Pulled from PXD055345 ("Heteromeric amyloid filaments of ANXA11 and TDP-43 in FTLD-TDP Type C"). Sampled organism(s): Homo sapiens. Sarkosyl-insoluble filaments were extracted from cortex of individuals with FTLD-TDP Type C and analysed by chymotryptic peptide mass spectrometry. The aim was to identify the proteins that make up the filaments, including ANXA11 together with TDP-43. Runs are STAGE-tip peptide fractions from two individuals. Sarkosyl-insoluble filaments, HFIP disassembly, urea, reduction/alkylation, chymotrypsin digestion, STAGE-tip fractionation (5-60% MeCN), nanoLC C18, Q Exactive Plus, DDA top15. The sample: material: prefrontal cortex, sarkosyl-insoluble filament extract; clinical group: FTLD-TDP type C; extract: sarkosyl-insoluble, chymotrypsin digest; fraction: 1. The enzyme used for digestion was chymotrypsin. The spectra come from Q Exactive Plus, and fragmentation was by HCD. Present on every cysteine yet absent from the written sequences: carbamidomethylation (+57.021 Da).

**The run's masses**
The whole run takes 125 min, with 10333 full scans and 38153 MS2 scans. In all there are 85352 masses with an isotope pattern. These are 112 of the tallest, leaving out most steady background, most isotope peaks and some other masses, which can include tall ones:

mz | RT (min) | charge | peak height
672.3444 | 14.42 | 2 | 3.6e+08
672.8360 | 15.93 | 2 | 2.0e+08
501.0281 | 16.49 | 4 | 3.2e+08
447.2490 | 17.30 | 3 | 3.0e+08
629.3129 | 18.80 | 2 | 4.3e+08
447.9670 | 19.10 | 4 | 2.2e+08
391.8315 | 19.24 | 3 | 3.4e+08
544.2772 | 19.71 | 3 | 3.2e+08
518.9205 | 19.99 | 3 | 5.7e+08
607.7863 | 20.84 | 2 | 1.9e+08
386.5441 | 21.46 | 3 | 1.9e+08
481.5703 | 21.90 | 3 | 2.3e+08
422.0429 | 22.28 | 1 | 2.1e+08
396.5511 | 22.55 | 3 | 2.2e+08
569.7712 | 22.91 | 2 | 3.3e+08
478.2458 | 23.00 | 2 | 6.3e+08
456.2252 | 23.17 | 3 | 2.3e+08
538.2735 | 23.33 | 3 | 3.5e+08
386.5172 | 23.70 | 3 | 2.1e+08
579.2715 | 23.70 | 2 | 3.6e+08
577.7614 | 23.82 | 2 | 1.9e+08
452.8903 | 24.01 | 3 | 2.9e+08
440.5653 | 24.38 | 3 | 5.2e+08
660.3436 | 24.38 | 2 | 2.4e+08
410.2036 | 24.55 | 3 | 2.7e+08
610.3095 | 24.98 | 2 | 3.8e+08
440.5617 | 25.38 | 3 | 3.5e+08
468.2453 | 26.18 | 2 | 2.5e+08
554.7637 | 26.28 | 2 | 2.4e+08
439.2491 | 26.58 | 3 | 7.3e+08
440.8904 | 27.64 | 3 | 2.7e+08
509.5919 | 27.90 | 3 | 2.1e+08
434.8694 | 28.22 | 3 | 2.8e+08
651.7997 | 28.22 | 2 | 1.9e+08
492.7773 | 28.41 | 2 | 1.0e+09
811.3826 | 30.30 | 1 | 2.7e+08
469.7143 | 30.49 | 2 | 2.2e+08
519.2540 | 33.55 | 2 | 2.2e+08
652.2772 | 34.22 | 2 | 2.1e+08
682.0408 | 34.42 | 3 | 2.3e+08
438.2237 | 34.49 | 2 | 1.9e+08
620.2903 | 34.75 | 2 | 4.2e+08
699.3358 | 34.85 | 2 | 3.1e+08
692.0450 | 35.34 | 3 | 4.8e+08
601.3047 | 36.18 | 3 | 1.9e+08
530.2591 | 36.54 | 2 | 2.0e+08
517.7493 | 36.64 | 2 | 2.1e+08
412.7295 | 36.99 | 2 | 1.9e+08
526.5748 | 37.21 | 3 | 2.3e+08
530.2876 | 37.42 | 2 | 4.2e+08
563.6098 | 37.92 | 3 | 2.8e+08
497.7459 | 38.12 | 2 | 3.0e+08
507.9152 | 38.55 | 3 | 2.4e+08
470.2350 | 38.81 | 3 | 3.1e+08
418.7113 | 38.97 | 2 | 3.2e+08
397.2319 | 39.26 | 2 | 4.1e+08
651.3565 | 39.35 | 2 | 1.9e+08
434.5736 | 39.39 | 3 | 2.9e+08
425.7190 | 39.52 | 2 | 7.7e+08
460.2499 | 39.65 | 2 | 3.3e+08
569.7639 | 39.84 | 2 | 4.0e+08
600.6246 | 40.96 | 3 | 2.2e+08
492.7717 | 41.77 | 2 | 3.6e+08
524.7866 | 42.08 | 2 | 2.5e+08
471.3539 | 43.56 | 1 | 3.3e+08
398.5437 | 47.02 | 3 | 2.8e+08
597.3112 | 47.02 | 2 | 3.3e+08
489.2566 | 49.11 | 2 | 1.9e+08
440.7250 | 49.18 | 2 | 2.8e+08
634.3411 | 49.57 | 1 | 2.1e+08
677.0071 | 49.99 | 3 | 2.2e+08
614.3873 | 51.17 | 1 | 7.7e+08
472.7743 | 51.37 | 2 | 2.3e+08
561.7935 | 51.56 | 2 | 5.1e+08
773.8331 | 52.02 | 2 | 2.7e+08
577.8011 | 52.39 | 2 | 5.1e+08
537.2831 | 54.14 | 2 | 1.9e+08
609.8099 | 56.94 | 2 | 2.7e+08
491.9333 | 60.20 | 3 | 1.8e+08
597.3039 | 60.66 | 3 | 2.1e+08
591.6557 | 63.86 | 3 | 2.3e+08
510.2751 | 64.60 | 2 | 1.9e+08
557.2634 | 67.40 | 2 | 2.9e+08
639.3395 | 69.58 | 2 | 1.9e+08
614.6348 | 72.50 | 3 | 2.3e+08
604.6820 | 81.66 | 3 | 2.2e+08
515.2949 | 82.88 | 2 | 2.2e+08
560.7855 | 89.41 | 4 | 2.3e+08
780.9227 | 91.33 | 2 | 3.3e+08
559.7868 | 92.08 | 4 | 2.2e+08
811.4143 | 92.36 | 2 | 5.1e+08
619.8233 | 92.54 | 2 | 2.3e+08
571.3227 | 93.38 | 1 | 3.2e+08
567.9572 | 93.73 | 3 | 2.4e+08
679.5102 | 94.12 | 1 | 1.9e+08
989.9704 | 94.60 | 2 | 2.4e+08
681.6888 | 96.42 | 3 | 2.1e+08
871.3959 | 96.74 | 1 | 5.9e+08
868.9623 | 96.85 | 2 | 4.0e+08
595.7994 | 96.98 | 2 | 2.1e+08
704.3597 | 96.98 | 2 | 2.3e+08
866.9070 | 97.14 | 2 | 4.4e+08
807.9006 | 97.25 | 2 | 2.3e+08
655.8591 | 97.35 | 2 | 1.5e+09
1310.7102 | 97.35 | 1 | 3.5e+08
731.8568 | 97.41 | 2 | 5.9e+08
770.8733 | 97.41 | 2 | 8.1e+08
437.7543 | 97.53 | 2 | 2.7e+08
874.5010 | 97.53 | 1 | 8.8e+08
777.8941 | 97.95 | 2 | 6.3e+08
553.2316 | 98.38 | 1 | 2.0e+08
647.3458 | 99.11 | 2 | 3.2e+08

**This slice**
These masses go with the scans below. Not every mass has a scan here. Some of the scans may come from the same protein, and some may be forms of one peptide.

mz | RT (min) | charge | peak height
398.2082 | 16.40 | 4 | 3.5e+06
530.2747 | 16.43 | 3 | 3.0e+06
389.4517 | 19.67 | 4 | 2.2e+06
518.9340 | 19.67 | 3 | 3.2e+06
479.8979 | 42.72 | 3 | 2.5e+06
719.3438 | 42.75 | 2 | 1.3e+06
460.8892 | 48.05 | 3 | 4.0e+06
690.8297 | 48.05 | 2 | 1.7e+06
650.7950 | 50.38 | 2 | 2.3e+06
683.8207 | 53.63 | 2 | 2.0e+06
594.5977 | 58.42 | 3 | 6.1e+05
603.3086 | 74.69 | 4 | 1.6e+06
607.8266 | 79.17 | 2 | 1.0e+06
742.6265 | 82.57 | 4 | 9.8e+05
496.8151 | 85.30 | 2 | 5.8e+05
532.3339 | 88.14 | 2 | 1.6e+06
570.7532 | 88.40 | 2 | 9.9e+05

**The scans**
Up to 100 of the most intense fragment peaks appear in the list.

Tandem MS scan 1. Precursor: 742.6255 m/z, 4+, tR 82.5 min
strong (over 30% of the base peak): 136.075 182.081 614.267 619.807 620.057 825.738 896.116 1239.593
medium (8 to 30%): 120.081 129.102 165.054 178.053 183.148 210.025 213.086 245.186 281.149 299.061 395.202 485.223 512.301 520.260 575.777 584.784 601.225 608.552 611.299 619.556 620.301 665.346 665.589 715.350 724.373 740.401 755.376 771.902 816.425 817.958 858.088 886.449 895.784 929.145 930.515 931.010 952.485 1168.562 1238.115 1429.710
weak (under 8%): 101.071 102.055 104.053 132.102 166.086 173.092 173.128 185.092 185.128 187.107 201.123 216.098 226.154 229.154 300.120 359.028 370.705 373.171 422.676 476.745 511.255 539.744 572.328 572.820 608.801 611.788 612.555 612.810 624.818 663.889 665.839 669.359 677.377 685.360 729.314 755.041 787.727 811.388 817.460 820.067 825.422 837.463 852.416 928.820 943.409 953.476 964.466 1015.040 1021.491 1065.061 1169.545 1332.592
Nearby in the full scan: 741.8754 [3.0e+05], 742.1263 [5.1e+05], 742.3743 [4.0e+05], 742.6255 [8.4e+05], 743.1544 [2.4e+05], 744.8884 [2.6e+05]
First choice: PDSWDKDVYPEPPRRTPVQPNPIVY via the M+2 peak (prob. 95%)
Protein: NADH dehydrogenase [ubiquinone] 1 beta subcomplex subunit 10 (NDUFB10, O96000)
Fragment assignments: y1 +Y (182.081), y2 +V (281.149), y14^2 (817.460), y16^2 +PE (930.515), b2 +PD (213.086), b3 +S (300.120), b5 +WD (601.225), b6 +K (729.314), b7^2 +D (422.676), b8 +V (943.409), b11 +YPE (1332.592), b19^3 (755.376), b20^3 +P (787.727), b21^2 +N (1238.115), b21^3 (825.738), b22^3 +P (858.088), b23^3 +I (895.784), b24^3 +V (928.820), y6-NH3 (685.360), a2 (185.092), immonium Q (101.071), immonium E (102.055), immonium Y (136.075), y14^2 13C (817.958), b23^3 13C (896.116), y16^2 13C (931.010)

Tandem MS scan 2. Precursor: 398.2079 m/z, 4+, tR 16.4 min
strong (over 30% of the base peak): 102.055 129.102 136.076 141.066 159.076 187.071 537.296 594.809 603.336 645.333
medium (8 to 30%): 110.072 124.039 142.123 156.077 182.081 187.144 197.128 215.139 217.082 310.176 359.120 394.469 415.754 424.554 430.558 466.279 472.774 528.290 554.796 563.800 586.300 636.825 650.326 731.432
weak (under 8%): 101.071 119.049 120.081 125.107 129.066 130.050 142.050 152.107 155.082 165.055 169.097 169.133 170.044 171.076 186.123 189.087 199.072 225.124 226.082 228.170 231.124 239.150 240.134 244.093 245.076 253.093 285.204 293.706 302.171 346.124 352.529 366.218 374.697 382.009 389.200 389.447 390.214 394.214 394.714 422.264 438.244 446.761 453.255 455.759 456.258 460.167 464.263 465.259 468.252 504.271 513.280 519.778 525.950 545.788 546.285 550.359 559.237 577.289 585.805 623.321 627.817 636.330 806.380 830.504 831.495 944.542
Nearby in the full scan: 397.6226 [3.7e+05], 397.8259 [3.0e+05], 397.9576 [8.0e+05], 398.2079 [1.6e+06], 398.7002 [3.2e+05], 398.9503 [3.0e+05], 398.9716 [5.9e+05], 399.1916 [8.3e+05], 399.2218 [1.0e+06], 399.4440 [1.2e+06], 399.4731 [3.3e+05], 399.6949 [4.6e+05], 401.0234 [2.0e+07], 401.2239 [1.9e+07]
First choice: GELTDENVKHRKY via the M+1 peak (prob. 99%)
Protein: Vacuolar protein sorting-associated protein VTA1 homolog (VTA1, Q9NP79)
Fragment assignments: y1 +Y (182.081), y2 +K (310.176), y3 +R (466.279), y4 +H (603.336), y4^2 (302.171), y5 +K (731.432), y5^2 (366.218), y6 +V (830.504), y6^2 (415.754), y7 +N (944.542), y7^2 (472.774), y8^2 +E (537.296), y9^2 +D (594.809), y10^2 +T (645.333), y10^3 (430.558), y11^3 +L (468.252), b2 +GE (187.071), y7-NH3^2 (464.263), y8-H2O^2 (528.290), y9-H2O^2 (585.805), y10-H2O^2 (636.330), y10-NH3^2 (636.825), a2 (159.076), int LT-CO (187.144), int TD-CO (189.087), int LT-H2O (197.128), int TD-H2O (199.072), int LT (215.139), int TD (217.082), int EN-H2O (226.082), int VK (228.170), int EN (244.093), int DE (245.076), int RK (285.204), int TDE (346.124), int DEN (359.120), int KHR (422.264), int TDEN (460.167), int KHRK (550.359), immonium E (102.055), immonium H (110.072), immonium Y (136.076)

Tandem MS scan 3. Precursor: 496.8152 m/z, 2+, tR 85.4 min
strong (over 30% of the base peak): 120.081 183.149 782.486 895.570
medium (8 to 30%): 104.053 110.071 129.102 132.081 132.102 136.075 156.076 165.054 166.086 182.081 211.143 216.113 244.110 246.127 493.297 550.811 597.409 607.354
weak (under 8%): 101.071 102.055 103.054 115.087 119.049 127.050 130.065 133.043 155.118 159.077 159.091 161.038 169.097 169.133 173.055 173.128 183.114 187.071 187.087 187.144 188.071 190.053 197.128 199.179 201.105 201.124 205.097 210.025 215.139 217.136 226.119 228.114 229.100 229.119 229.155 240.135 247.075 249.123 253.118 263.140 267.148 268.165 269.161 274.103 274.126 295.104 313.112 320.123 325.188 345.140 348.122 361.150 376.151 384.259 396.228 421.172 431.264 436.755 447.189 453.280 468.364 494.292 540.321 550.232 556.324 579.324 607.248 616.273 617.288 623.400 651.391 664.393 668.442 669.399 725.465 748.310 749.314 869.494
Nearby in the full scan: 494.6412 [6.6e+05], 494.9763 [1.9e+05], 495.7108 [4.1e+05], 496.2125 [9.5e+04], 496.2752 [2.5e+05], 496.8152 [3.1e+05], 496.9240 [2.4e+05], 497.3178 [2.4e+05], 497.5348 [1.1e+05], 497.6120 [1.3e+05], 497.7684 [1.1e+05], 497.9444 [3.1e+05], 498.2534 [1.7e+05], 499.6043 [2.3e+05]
First choice: PLGGAPRLVL (prob. 99%)
Protein: Phosphomevalonate kinase (PMVK, Q15126)
Fragment assignments: y1 +L (132.102), y5 (597.409), y6 +A (668.442), y7 +G (725.465), y8 +G (782.486), y9 +L (895.570), b2 +PL (211.143), b3 +G (268.165), b4 +G (325.188), b5 +A (396.228), b9^2 (431.264), a2 (183.149), int GAP (226.119)

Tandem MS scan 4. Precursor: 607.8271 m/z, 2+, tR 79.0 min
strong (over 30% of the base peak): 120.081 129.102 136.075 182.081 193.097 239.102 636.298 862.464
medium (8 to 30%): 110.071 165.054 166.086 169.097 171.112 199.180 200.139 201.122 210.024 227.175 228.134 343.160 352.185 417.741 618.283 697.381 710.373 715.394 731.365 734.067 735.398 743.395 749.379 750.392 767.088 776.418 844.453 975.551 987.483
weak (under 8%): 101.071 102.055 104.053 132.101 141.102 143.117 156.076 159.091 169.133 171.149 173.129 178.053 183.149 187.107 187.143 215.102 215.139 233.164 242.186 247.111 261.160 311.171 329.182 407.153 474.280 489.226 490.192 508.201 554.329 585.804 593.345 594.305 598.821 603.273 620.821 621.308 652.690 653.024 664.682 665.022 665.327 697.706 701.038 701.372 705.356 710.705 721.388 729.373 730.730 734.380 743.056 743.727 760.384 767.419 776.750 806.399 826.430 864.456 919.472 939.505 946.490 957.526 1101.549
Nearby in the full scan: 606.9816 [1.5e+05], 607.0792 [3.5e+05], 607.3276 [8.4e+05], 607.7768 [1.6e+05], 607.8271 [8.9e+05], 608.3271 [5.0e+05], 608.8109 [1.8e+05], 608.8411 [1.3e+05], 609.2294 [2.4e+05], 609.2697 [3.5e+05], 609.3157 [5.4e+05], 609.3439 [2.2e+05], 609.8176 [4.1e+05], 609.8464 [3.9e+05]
First choice: LLKTDGSFIGY via the M+1 peak (prob. 99%)
Protein: RAC-gamma serine/threonine-protein kinase (AKT3, Q9Y243)
Fragment assignments: y1 +Y (182.081), y2 +G (239.102), y3 +I (352.185), y9 (987.483), b2 +LL (227.175), b7 (715.394), b8 +F (862.464), b9 +I (975.551), b7-H2O (697.381), b8-H2O (844.453), a2 (199.180), int DGSF (407.153), immonium F (120.081), immonium Y (136.075)

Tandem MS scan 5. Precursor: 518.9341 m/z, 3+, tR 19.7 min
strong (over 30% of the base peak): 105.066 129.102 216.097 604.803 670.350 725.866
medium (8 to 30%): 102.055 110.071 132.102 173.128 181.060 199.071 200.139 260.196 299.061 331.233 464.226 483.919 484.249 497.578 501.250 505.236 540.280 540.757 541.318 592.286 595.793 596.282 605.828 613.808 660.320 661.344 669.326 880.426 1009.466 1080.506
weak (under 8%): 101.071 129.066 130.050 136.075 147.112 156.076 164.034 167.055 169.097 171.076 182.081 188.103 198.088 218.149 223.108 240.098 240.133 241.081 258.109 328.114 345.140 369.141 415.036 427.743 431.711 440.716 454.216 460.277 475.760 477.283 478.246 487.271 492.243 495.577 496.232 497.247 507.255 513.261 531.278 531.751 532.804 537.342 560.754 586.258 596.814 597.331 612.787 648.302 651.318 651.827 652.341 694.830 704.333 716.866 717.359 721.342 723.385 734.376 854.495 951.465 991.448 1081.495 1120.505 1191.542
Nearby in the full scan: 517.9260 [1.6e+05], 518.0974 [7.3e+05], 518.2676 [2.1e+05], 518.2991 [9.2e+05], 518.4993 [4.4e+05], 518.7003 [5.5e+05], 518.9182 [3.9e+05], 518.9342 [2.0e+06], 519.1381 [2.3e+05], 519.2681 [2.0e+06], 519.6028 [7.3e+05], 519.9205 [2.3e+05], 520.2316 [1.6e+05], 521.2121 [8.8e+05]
First choice: SQEEQVRTHEAKL (prob. 99%)
Protein: PH and SEC7 domain-containing protein 1 (PSD, A5PKW4)
Fragment assignments: y1 +L (132.102), y2 +K (260.196), y3 +A (331.233), y4 +E (460.277), y5 +H (597.331), y7 +RT (854.495), y7^2 (427.743), y8^2 +V (477.283), y10^2 +EQ (605.828), y11^2 +E (670.350), y12^2 +Q (734.376), b2 +SQ (216.097), b3 +E (345.140), b10^2 (612.787), b11^2 +A (648.302), y9-NH3^2 (532.804), y10-H2O^2 (596.814), y11-H2O^2 (661.344), y12-NH3^2 (725.866), b2-H2O (198.088), b2-NH3 (199.071), b3-NH3 (328.114), a2 (188.103), prec-NH3^3 (513.261), immonium Q (101.071), immonium E (102.055), immonium H (110.071)

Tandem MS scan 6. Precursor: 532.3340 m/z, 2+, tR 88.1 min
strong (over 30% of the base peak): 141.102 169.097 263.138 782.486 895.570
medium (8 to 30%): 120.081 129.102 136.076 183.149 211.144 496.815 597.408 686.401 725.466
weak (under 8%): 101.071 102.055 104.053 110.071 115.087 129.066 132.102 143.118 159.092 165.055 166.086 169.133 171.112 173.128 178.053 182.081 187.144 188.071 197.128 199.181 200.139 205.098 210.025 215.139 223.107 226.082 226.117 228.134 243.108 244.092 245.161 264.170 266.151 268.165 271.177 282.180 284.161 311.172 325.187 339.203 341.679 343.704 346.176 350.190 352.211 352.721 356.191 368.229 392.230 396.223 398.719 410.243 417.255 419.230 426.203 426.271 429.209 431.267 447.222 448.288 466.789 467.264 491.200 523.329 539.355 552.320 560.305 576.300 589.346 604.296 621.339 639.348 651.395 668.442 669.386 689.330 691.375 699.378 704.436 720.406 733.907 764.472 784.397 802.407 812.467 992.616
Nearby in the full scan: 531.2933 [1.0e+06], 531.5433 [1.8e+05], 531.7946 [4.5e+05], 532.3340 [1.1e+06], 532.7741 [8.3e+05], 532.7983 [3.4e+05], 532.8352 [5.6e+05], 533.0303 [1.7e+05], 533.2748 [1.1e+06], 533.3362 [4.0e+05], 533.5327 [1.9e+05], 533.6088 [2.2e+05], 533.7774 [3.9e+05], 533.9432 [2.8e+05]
Against scan 3, this peptide measures about 71.04 Da heavier. Shared peaks include that scan's y1, y5, y6, y7, y8 and y9. Moved by the same mass, divided by the ion's charge: scan 3's b2 to 282.180 (b3 here), b3 to 339.203 (b4 here), b4 to 396.223 (b5 here), b5 to 467.264 (b6 here), b9^2 to 466.789 (b10^2 here).
First choice: APLGGAPRLVL (prob. 99%)
Protein: Phosphomevalonate kinase (PMVK, Q15126)
Fragment assignments: y1 +L (132.102), y5 (597.408), y6 +A (668.442), y7 +G (725.466), y8 +G (782.486), y9 +L (895.570), y9^2 (448.288), y10 +P (992.616), y10^2 (496.815), b2 +AP (169.097), b3 +L (282.180), b4 +G (339.203), b5 +G (396.223), b6 +A (467.264), b8 +PR (720.406), b9^2 +L (417.255), b10^2 +V (466.789), b3-H2O (264.170), a2 (141.102), a5 (368.229), prec-H2O^2 (523.329), int GA-CO (101.071), int GA (129.066), int LG-CO (143.118), int LG (171.112), int PL-CO (183.149), int PL (211.144), int GAP (226.117), int LGG (228.134), int PLG (268.165), int PLGG (325.187)

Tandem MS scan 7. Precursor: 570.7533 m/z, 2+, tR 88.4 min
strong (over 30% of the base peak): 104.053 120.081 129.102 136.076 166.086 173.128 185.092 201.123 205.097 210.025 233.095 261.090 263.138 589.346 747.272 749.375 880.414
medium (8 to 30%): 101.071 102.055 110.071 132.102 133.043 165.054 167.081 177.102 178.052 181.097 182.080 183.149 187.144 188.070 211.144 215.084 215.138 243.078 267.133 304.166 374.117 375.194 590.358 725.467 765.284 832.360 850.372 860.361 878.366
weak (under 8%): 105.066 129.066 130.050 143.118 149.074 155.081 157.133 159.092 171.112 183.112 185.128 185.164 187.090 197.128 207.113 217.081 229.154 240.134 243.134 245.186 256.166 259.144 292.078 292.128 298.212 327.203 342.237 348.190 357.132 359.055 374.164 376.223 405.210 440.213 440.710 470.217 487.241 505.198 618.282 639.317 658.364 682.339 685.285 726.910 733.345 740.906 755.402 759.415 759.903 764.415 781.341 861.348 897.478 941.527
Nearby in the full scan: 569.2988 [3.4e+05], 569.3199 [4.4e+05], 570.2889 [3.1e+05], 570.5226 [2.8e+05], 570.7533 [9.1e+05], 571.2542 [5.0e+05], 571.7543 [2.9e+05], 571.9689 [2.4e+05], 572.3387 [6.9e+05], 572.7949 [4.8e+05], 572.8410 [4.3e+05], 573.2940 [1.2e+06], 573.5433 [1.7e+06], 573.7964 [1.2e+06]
First choice: EMMCGRLPF (prob. 99%)
Protein: RAC-gamma serine/threonine-protein kinase (AKT3, Q9Y243) (or a close relative)
Fragment assignments: y1 +F (166.086), y2 +P (263.138), y3 +L (376.223), y5 +GR (589.346), y6 +C (749.375), y6^2 (375.194), y7 +M (880.414), y7^2 (440.710), b2 +EM (261.090), b6 (765.284), b7 +L (878.366), b2-H2O (243.078), b3-H2O (374.117), b6-H2O (747.272), b7-H2O (860.361), b7-NH3 (861.348), a1 (102.055), a2 (233.095), a7 (850.372), int LP-CO (183.149), int LP (211.144), int MC (292.078), int CGRL (487.241), int MCGR (505.198), immonium M (104.053), immonium F (120.081), immonium C(cam) (133.043)

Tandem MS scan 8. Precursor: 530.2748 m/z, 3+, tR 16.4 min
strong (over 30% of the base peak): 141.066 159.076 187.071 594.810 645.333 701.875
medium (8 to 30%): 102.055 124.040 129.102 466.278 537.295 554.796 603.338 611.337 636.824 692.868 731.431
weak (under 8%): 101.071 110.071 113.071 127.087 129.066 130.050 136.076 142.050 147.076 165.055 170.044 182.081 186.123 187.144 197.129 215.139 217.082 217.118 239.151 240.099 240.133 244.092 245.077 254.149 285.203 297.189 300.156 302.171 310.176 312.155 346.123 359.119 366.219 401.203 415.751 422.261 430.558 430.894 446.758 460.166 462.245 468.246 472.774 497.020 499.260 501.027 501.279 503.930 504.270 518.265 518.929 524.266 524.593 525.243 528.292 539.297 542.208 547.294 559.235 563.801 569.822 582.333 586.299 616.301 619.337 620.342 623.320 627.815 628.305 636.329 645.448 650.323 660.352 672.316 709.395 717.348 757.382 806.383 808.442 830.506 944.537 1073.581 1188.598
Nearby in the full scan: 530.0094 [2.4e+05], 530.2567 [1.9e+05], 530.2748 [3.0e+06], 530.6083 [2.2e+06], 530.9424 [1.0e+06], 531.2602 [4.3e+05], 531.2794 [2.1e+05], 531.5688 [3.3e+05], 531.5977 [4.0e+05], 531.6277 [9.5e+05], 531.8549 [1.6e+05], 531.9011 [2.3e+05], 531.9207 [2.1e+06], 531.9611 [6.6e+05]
First choice: GELTDENVKHRKY (prob. 99%)
Protein: Vacuolar protein sorting-associated protein VTA1 homolog (VTA1, Q9NP79)
Fragment assignments: y1 +Y (182.081), y2 +K (310.176), y3 +R (466.278), y4 +H (603.338), y4^2 (302.171), y5 +K (731.431), y5^2 (366.219), y6 +V (830.506), y6^2 (415.751), y7 +N (944.537), y7^2 (472.774), y8 +E (1073.581), y8^2 (537.295), y9^2 +D (594.810), y10^2 +T (645.333), y10^3 (430.558), y11^2 +L (701.875), b2 +GE (187.071), b3 +L (300.156), b4 +T (401.203), y2-NH3^2 (147.076), y8-H2O^2 (528.292), y10-H2O^2 (636.329), y10-NH3^2 (636.824), y11-H2O^2 (692.868), a2 (159.076), prec-H2O^3 (524.266), prec-NH3^3 (524.593), int LT-CO (187.144), int LT-H2O (197.129), int LT (215.139), int TD (217.082), int EN (244.092), int DE (245.077), int RK (285.203), int TDE (346.123), int DEN (359.119), int KHR (422.261), int TDEN (460.166), immonium E (102.055), immonium H (110.071), immonium Y (136.076), y10^3 13C (430.894)

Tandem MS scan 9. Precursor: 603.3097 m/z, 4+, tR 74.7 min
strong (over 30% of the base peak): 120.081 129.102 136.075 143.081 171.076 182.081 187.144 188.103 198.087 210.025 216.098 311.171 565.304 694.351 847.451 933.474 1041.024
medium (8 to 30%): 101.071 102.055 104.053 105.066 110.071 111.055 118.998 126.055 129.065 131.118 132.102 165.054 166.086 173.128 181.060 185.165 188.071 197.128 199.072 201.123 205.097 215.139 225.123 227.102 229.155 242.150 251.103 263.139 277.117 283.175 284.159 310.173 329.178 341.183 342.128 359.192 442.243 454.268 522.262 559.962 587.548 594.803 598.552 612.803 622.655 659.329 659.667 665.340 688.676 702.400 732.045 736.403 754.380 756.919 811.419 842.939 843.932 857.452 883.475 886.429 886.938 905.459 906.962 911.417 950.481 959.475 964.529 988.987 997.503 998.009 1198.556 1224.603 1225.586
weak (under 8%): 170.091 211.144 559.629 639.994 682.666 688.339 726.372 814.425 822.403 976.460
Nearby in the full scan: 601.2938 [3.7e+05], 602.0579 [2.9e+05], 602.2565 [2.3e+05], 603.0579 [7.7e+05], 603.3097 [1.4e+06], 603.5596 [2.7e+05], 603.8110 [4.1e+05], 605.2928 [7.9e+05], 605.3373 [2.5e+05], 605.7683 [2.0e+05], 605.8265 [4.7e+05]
First choice: NTISQGDVRLTPEDFARAQKY via the M+1 peak (prob. 99%)
Protein: Vacuolar protein sorting-associated protein VTA1 homolog (VTA1, Q9NP79)
Fragment assignments: y1 +Y (182.081), y2 +K (310.173), y6 (736.403), y7 +F (883.475), y7^2 (442.243), y10 +PED (1224.603), y10^2 (612.803), y14^2 (847.451), y14^3 (565.304), y16^2 +GD (933.474), y16^3 (622.655), y17^2 +Q (997.503), y17^3 (665.340), y18^2 +S (1041.024), y18^3 (694.351), y19^3 +I (732.045), b2 +NT (216.098), b3 +I (329.178), y17-NH3^2 (988.987), b2-H2O (198.087), b2-NH3 (199.072), b3-H2O (311.171), a2 (188.103), prec-H2O^4 (598.552), int IS-CO (173.128), int TI-CO (187.144), int TI-H2O (197.128), int IS (201.123), int TI (215.139), int PE (227.102), int PED (342.128), immonium Q (101.071), immonium E (102.055), immonium F (120.081), immonium Y (136.075), y17^2 13C (998.009)

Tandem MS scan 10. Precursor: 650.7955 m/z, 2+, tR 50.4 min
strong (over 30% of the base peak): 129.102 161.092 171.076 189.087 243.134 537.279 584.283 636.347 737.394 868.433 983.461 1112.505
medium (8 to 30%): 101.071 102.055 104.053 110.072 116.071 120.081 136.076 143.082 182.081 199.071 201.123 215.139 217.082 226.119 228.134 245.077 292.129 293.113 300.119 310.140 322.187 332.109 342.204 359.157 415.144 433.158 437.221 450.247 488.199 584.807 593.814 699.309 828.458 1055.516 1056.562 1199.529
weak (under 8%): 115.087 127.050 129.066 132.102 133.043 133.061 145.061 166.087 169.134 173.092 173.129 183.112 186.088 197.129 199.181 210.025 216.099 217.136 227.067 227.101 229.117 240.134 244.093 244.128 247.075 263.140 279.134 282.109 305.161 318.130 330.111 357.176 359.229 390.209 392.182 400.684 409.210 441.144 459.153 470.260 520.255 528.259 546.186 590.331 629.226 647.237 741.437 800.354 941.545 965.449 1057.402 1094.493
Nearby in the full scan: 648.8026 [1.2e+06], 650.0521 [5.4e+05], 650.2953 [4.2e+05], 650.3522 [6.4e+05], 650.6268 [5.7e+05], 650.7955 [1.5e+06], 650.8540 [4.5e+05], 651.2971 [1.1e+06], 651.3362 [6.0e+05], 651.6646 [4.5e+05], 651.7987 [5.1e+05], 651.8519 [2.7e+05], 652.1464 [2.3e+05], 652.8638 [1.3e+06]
First choice: TSEDMTVSQRF (prob. 99%)
Protein: Extended synaptotagmin-2 (ESYT2, A0FGR8)
Fragment assignments: y1 +F (166.087), y2 +R (322.187), y3 +Q (450.247), y4 +S (537.279), y5 +V (636.347), y6 +T (737.394), y7 +M (868.433), y8 +D (983.461), y9 +E (1112.505), y10 +S (1199.529), b2 +TS (189.087), b3 +E (318.130), b4 +D (433.158), y2-NH3 (305.161), y4-NH3 (520.255), y8-H2O (965.449), y9-H2O (1094.493), b2-H2O (171.076), b3-H2O (300.119), b4-H2O (415.144), b5-H2O (546.186), b6-H2O (647.237), a2 (161.092), int TV-CO (173.129), int TV-H2O (183.112), int SE-H2O (199.071), int TV (201.123), int SQ (216.099), int SE (217.082), int ED-H2O (227.067), int ED (245.077), int DM (247.075), int SED (332.109), immonium Q (101.071), immonium E (102.055), immonium M (104.053), immonium F (120.081)

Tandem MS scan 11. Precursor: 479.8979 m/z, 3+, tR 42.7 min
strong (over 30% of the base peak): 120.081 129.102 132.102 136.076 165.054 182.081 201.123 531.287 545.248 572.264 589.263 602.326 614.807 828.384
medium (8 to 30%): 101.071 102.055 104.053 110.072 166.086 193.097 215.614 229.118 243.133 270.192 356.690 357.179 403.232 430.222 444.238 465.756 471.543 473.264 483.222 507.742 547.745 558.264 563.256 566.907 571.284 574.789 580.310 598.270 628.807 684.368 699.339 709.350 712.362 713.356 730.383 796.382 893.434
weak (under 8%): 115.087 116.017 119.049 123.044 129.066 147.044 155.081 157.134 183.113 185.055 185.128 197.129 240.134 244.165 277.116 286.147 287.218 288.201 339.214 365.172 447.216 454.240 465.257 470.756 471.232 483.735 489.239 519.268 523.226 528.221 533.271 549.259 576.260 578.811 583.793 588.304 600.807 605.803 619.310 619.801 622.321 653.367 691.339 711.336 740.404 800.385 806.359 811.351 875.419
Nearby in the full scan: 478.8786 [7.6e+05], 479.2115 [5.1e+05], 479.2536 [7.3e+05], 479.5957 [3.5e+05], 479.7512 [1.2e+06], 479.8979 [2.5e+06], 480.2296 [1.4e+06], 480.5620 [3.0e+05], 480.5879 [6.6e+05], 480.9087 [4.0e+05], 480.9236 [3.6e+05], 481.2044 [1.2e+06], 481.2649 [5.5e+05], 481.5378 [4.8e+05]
First choice: RLCDPSERELY (prob. 99%)
Protein: Mitochondrial amidoxime reducing component 2 (MTARC2, Q969Z3)
Fragment assignments: y1 +Y (182.081), y4 +REL (580.310), y5 +E (709.350), y6 +S (796.382), y7 +P (893.434), y7^2 (447.216), b2 +RL (270.192), b3 +C (430.222), b3^2 (215.614), b4 +D (545.248), b6^2 +PS (365.172), b8^2 +ER (507.742), b9^2 +E (572.264), b10^2 +L (628.807), y5-H2O (691.339), y7-H2O (875.419), b4-NH3 (528.221), b9-H2O^2 (563.256), b10-H2O^2 (619.801), int PSEREL (712.362), immonium E (102.055), immonium Y (136.076)

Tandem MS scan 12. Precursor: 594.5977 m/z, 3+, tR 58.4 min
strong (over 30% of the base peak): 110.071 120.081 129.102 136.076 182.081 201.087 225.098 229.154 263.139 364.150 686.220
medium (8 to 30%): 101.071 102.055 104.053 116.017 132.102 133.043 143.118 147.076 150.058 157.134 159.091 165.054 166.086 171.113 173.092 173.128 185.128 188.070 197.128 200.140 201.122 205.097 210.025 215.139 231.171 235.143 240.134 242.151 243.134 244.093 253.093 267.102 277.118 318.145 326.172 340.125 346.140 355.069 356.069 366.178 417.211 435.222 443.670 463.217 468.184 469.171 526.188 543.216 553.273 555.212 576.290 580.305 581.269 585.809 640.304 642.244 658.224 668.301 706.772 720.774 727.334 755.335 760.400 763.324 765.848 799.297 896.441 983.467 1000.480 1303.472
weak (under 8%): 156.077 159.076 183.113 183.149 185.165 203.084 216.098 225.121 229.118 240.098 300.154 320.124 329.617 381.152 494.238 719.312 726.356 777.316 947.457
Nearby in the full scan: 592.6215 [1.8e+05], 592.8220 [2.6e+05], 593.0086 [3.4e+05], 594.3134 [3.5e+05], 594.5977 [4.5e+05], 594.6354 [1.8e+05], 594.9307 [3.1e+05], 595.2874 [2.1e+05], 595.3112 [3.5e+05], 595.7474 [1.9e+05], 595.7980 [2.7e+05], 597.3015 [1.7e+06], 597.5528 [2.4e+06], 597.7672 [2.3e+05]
First choice: SHDEGCLSSSQDHIPL (prob. 99%)
Protein: Membrane-associated phosphatidylinositol transfer protein 2 (PITPNM2, Q9BZ72)
Fragment assignments: y1 +L (132.102), y2 +P (229.154), y8 (896.441), y9 +S (983.467), b2 +SH (225.098), b3 +D (340.125), b4 +E (469.171), b5 +G (526.188), b6 +C (686.220), b7 +L (799.297), b8^2 +S (443.670), b12 (1303.472), b13^2 +H (720.774), b14^2 +I (777.316), a6 (658.224), int DHI (366.178), int QDH (381.152), int SQDH (468.184), int QDHI (494.238), immonium Q (101.071), immonium E (102.055), immonium H (110.071), immonium C(cam) (133.043)

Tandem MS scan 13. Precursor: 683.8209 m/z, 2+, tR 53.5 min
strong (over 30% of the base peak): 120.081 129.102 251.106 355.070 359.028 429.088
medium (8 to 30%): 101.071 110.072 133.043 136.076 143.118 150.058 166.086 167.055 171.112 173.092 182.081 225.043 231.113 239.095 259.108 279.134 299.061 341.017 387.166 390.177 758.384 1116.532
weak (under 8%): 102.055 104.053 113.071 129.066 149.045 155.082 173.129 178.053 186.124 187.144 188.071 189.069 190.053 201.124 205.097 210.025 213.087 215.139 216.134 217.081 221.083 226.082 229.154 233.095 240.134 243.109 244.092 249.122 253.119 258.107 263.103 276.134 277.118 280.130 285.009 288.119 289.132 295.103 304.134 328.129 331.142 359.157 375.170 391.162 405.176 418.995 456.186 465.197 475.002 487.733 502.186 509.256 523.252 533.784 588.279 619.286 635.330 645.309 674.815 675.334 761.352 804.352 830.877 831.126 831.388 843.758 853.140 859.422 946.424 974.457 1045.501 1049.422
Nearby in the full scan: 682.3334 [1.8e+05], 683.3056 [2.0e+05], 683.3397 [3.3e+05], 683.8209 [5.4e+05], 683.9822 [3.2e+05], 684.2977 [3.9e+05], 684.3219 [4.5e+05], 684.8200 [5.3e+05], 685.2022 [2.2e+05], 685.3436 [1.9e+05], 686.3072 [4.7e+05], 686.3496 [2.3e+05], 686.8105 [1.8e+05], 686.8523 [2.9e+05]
First choice: GLCKEGITDAATM (prob. 99%)
Protein: RAC-gamma serine/threonine-protein kinase (AKT3, Q9Y243)
Fragment assignments: y1 +M (150.058), y2 +T (251.106), b2 +GL (171.112), b3 +C (331.142), b5 +KE (588.279), b7 +GI (758.384), b9 +TD (974.457), b9^2 (487.733), b10 +A (1045.501), b10^2 (523.252), b11 +A (1116.532), y2-H2O (233.095), y3-H2O (304.134), y4-H2O (375.170), y8-H2O (761.352), a2 (143.118), prec-H2O^2 (674.815), immonium E (102.055), immonium M (104.053), immonium C(cam) (133.043)

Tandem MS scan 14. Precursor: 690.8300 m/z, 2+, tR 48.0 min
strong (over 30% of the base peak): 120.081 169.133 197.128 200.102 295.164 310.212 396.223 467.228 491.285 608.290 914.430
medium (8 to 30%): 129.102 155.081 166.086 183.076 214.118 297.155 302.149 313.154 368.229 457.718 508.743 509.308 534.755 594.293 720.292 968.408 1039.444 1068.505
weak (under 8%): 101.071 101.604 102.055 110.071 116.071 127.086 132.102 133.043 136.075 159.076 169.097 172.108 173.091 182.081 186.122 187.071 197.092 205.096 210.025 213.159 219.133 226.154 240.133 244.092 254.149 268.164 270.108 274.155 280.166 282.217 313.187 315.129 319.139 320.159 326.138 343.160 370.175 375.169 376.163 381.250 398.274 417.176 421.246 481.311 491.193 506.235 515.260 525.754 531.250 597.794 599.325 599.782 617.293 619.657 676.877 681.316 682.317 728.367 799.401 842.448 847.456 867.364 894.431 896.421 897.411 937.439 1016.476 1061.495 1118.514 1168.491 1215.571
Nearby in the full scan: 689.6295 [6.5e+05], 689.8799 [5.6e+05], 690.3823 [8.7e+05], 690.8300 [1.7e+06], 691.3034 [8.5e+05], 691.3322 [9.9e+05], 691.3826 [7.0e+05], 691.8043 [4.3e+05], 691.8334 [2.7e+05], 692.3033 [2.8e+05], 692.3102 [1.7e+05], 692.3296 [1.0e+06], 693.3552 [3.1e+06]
First choice: GEEKRQADPGFF (prob. 99%)
Protein: Phosphomevalonate kinase (PMVK, Q15126)
Fragment assignments: y1 +F (166.086), y2 +F (313.154), y3 +G (370.175), y4 +P (467.228), y10^2 (597.794), b2 +GE (187.071), b6 (728.367), b7 +A (799.401), b8 +D (914.430), b8^2 (457.718), b10 +PG (1068.505), b10^2 (534.755), b11 +F (1215.571), b11^2 (608.290), b8-H2O (896.421), b8-NH3 (897.411), b10-H2O^2 (525.754), b11-NH3^2 (599.782), a2 (159.076), prec-NH3^2 (682.317), int DPG (270.108), int PGF (302.149), int QAD (315.129), int DPGF (417.176), immonium Q (101.071), immonium E (102.055), immonium F (120.081)

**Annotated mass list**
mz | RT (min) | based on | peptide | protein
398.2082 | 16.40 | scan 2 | GELTDENVKHRKY via the M+1 peak | VTA1
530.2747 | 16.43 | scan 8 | GELTDENVKHRKY | VTA1
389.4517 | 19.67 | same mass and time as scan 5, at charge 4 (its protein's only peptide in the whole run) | SQEEQVRTHEAKL | PSD (rests on one peptide)
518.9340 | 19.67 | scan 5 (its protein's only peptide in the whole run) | SQEEQVRTHEAKL | PSD (rests on one peptide)
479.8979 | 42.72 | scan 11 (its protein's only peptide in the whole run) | RLCDPSERELY | MTARC2 (rests on one peptide)
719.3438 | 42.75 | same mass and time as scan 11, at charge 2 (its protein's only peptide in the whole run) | RLCDPSERELY | MTARC2 (rests on one peptide)
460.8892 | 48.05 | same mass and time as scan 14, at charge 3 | GEEKRQADPGFF | PMVK
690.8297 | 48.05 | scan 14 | GEEKRQADPGFF | PMVK
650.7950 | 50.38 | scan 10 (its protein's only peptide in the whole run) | TSEDMTVSQRF | ESYT2 (rests on one peptide)
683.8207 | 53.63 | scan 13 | GLCKEGITDAATM | AKT3
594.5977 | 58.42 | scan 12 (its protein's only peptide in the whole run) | SHDEGCLSSSQDHIPL | PITPNM2 (rests on one peptide)
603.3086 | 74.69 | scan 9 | NTISQGDVRLTPEDFARAQKY via the M+1 peak | VTA1
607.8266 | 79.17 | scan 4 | LLKTDGSFIGY via the M+1 peak | AKT3
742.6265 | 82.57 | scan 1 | PDSWDKDVYPEPPRRTPVQPNPIVY via the M+2 peak | NDUFB10
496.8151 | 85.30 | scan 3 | PLGGAPRLVL | PMVK
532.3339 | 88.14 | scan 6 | APLGGAPRLVL | PMVK
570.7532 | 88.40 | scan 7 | EMMCGRLPF | AKT3 (or a close relative)

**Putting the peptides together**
- Scans 2, 8 and 9: 2 peptides of Vacuolar protein sorting-associated protein VTA1 homolog (VTA1, Q9NP79). These scans cover residues 132-144 and 255-275 of its 307 residues.
- Scans 3, 6 and 14: 3 peptides of Phosphomevalonate kinase (PMVK, Q15126). These scans cover residues 2-12 and 80-91 of its 192 residues.
- Scans 4, 7 and 13: 3 peptides of RAC-gamma serine/threonine-protein kinase (AKT3, Q9Y243). These scans cover residues 28-38, 291-303 and 338-346 of its 479 residues. 1 of the peptides could also come from a close relative.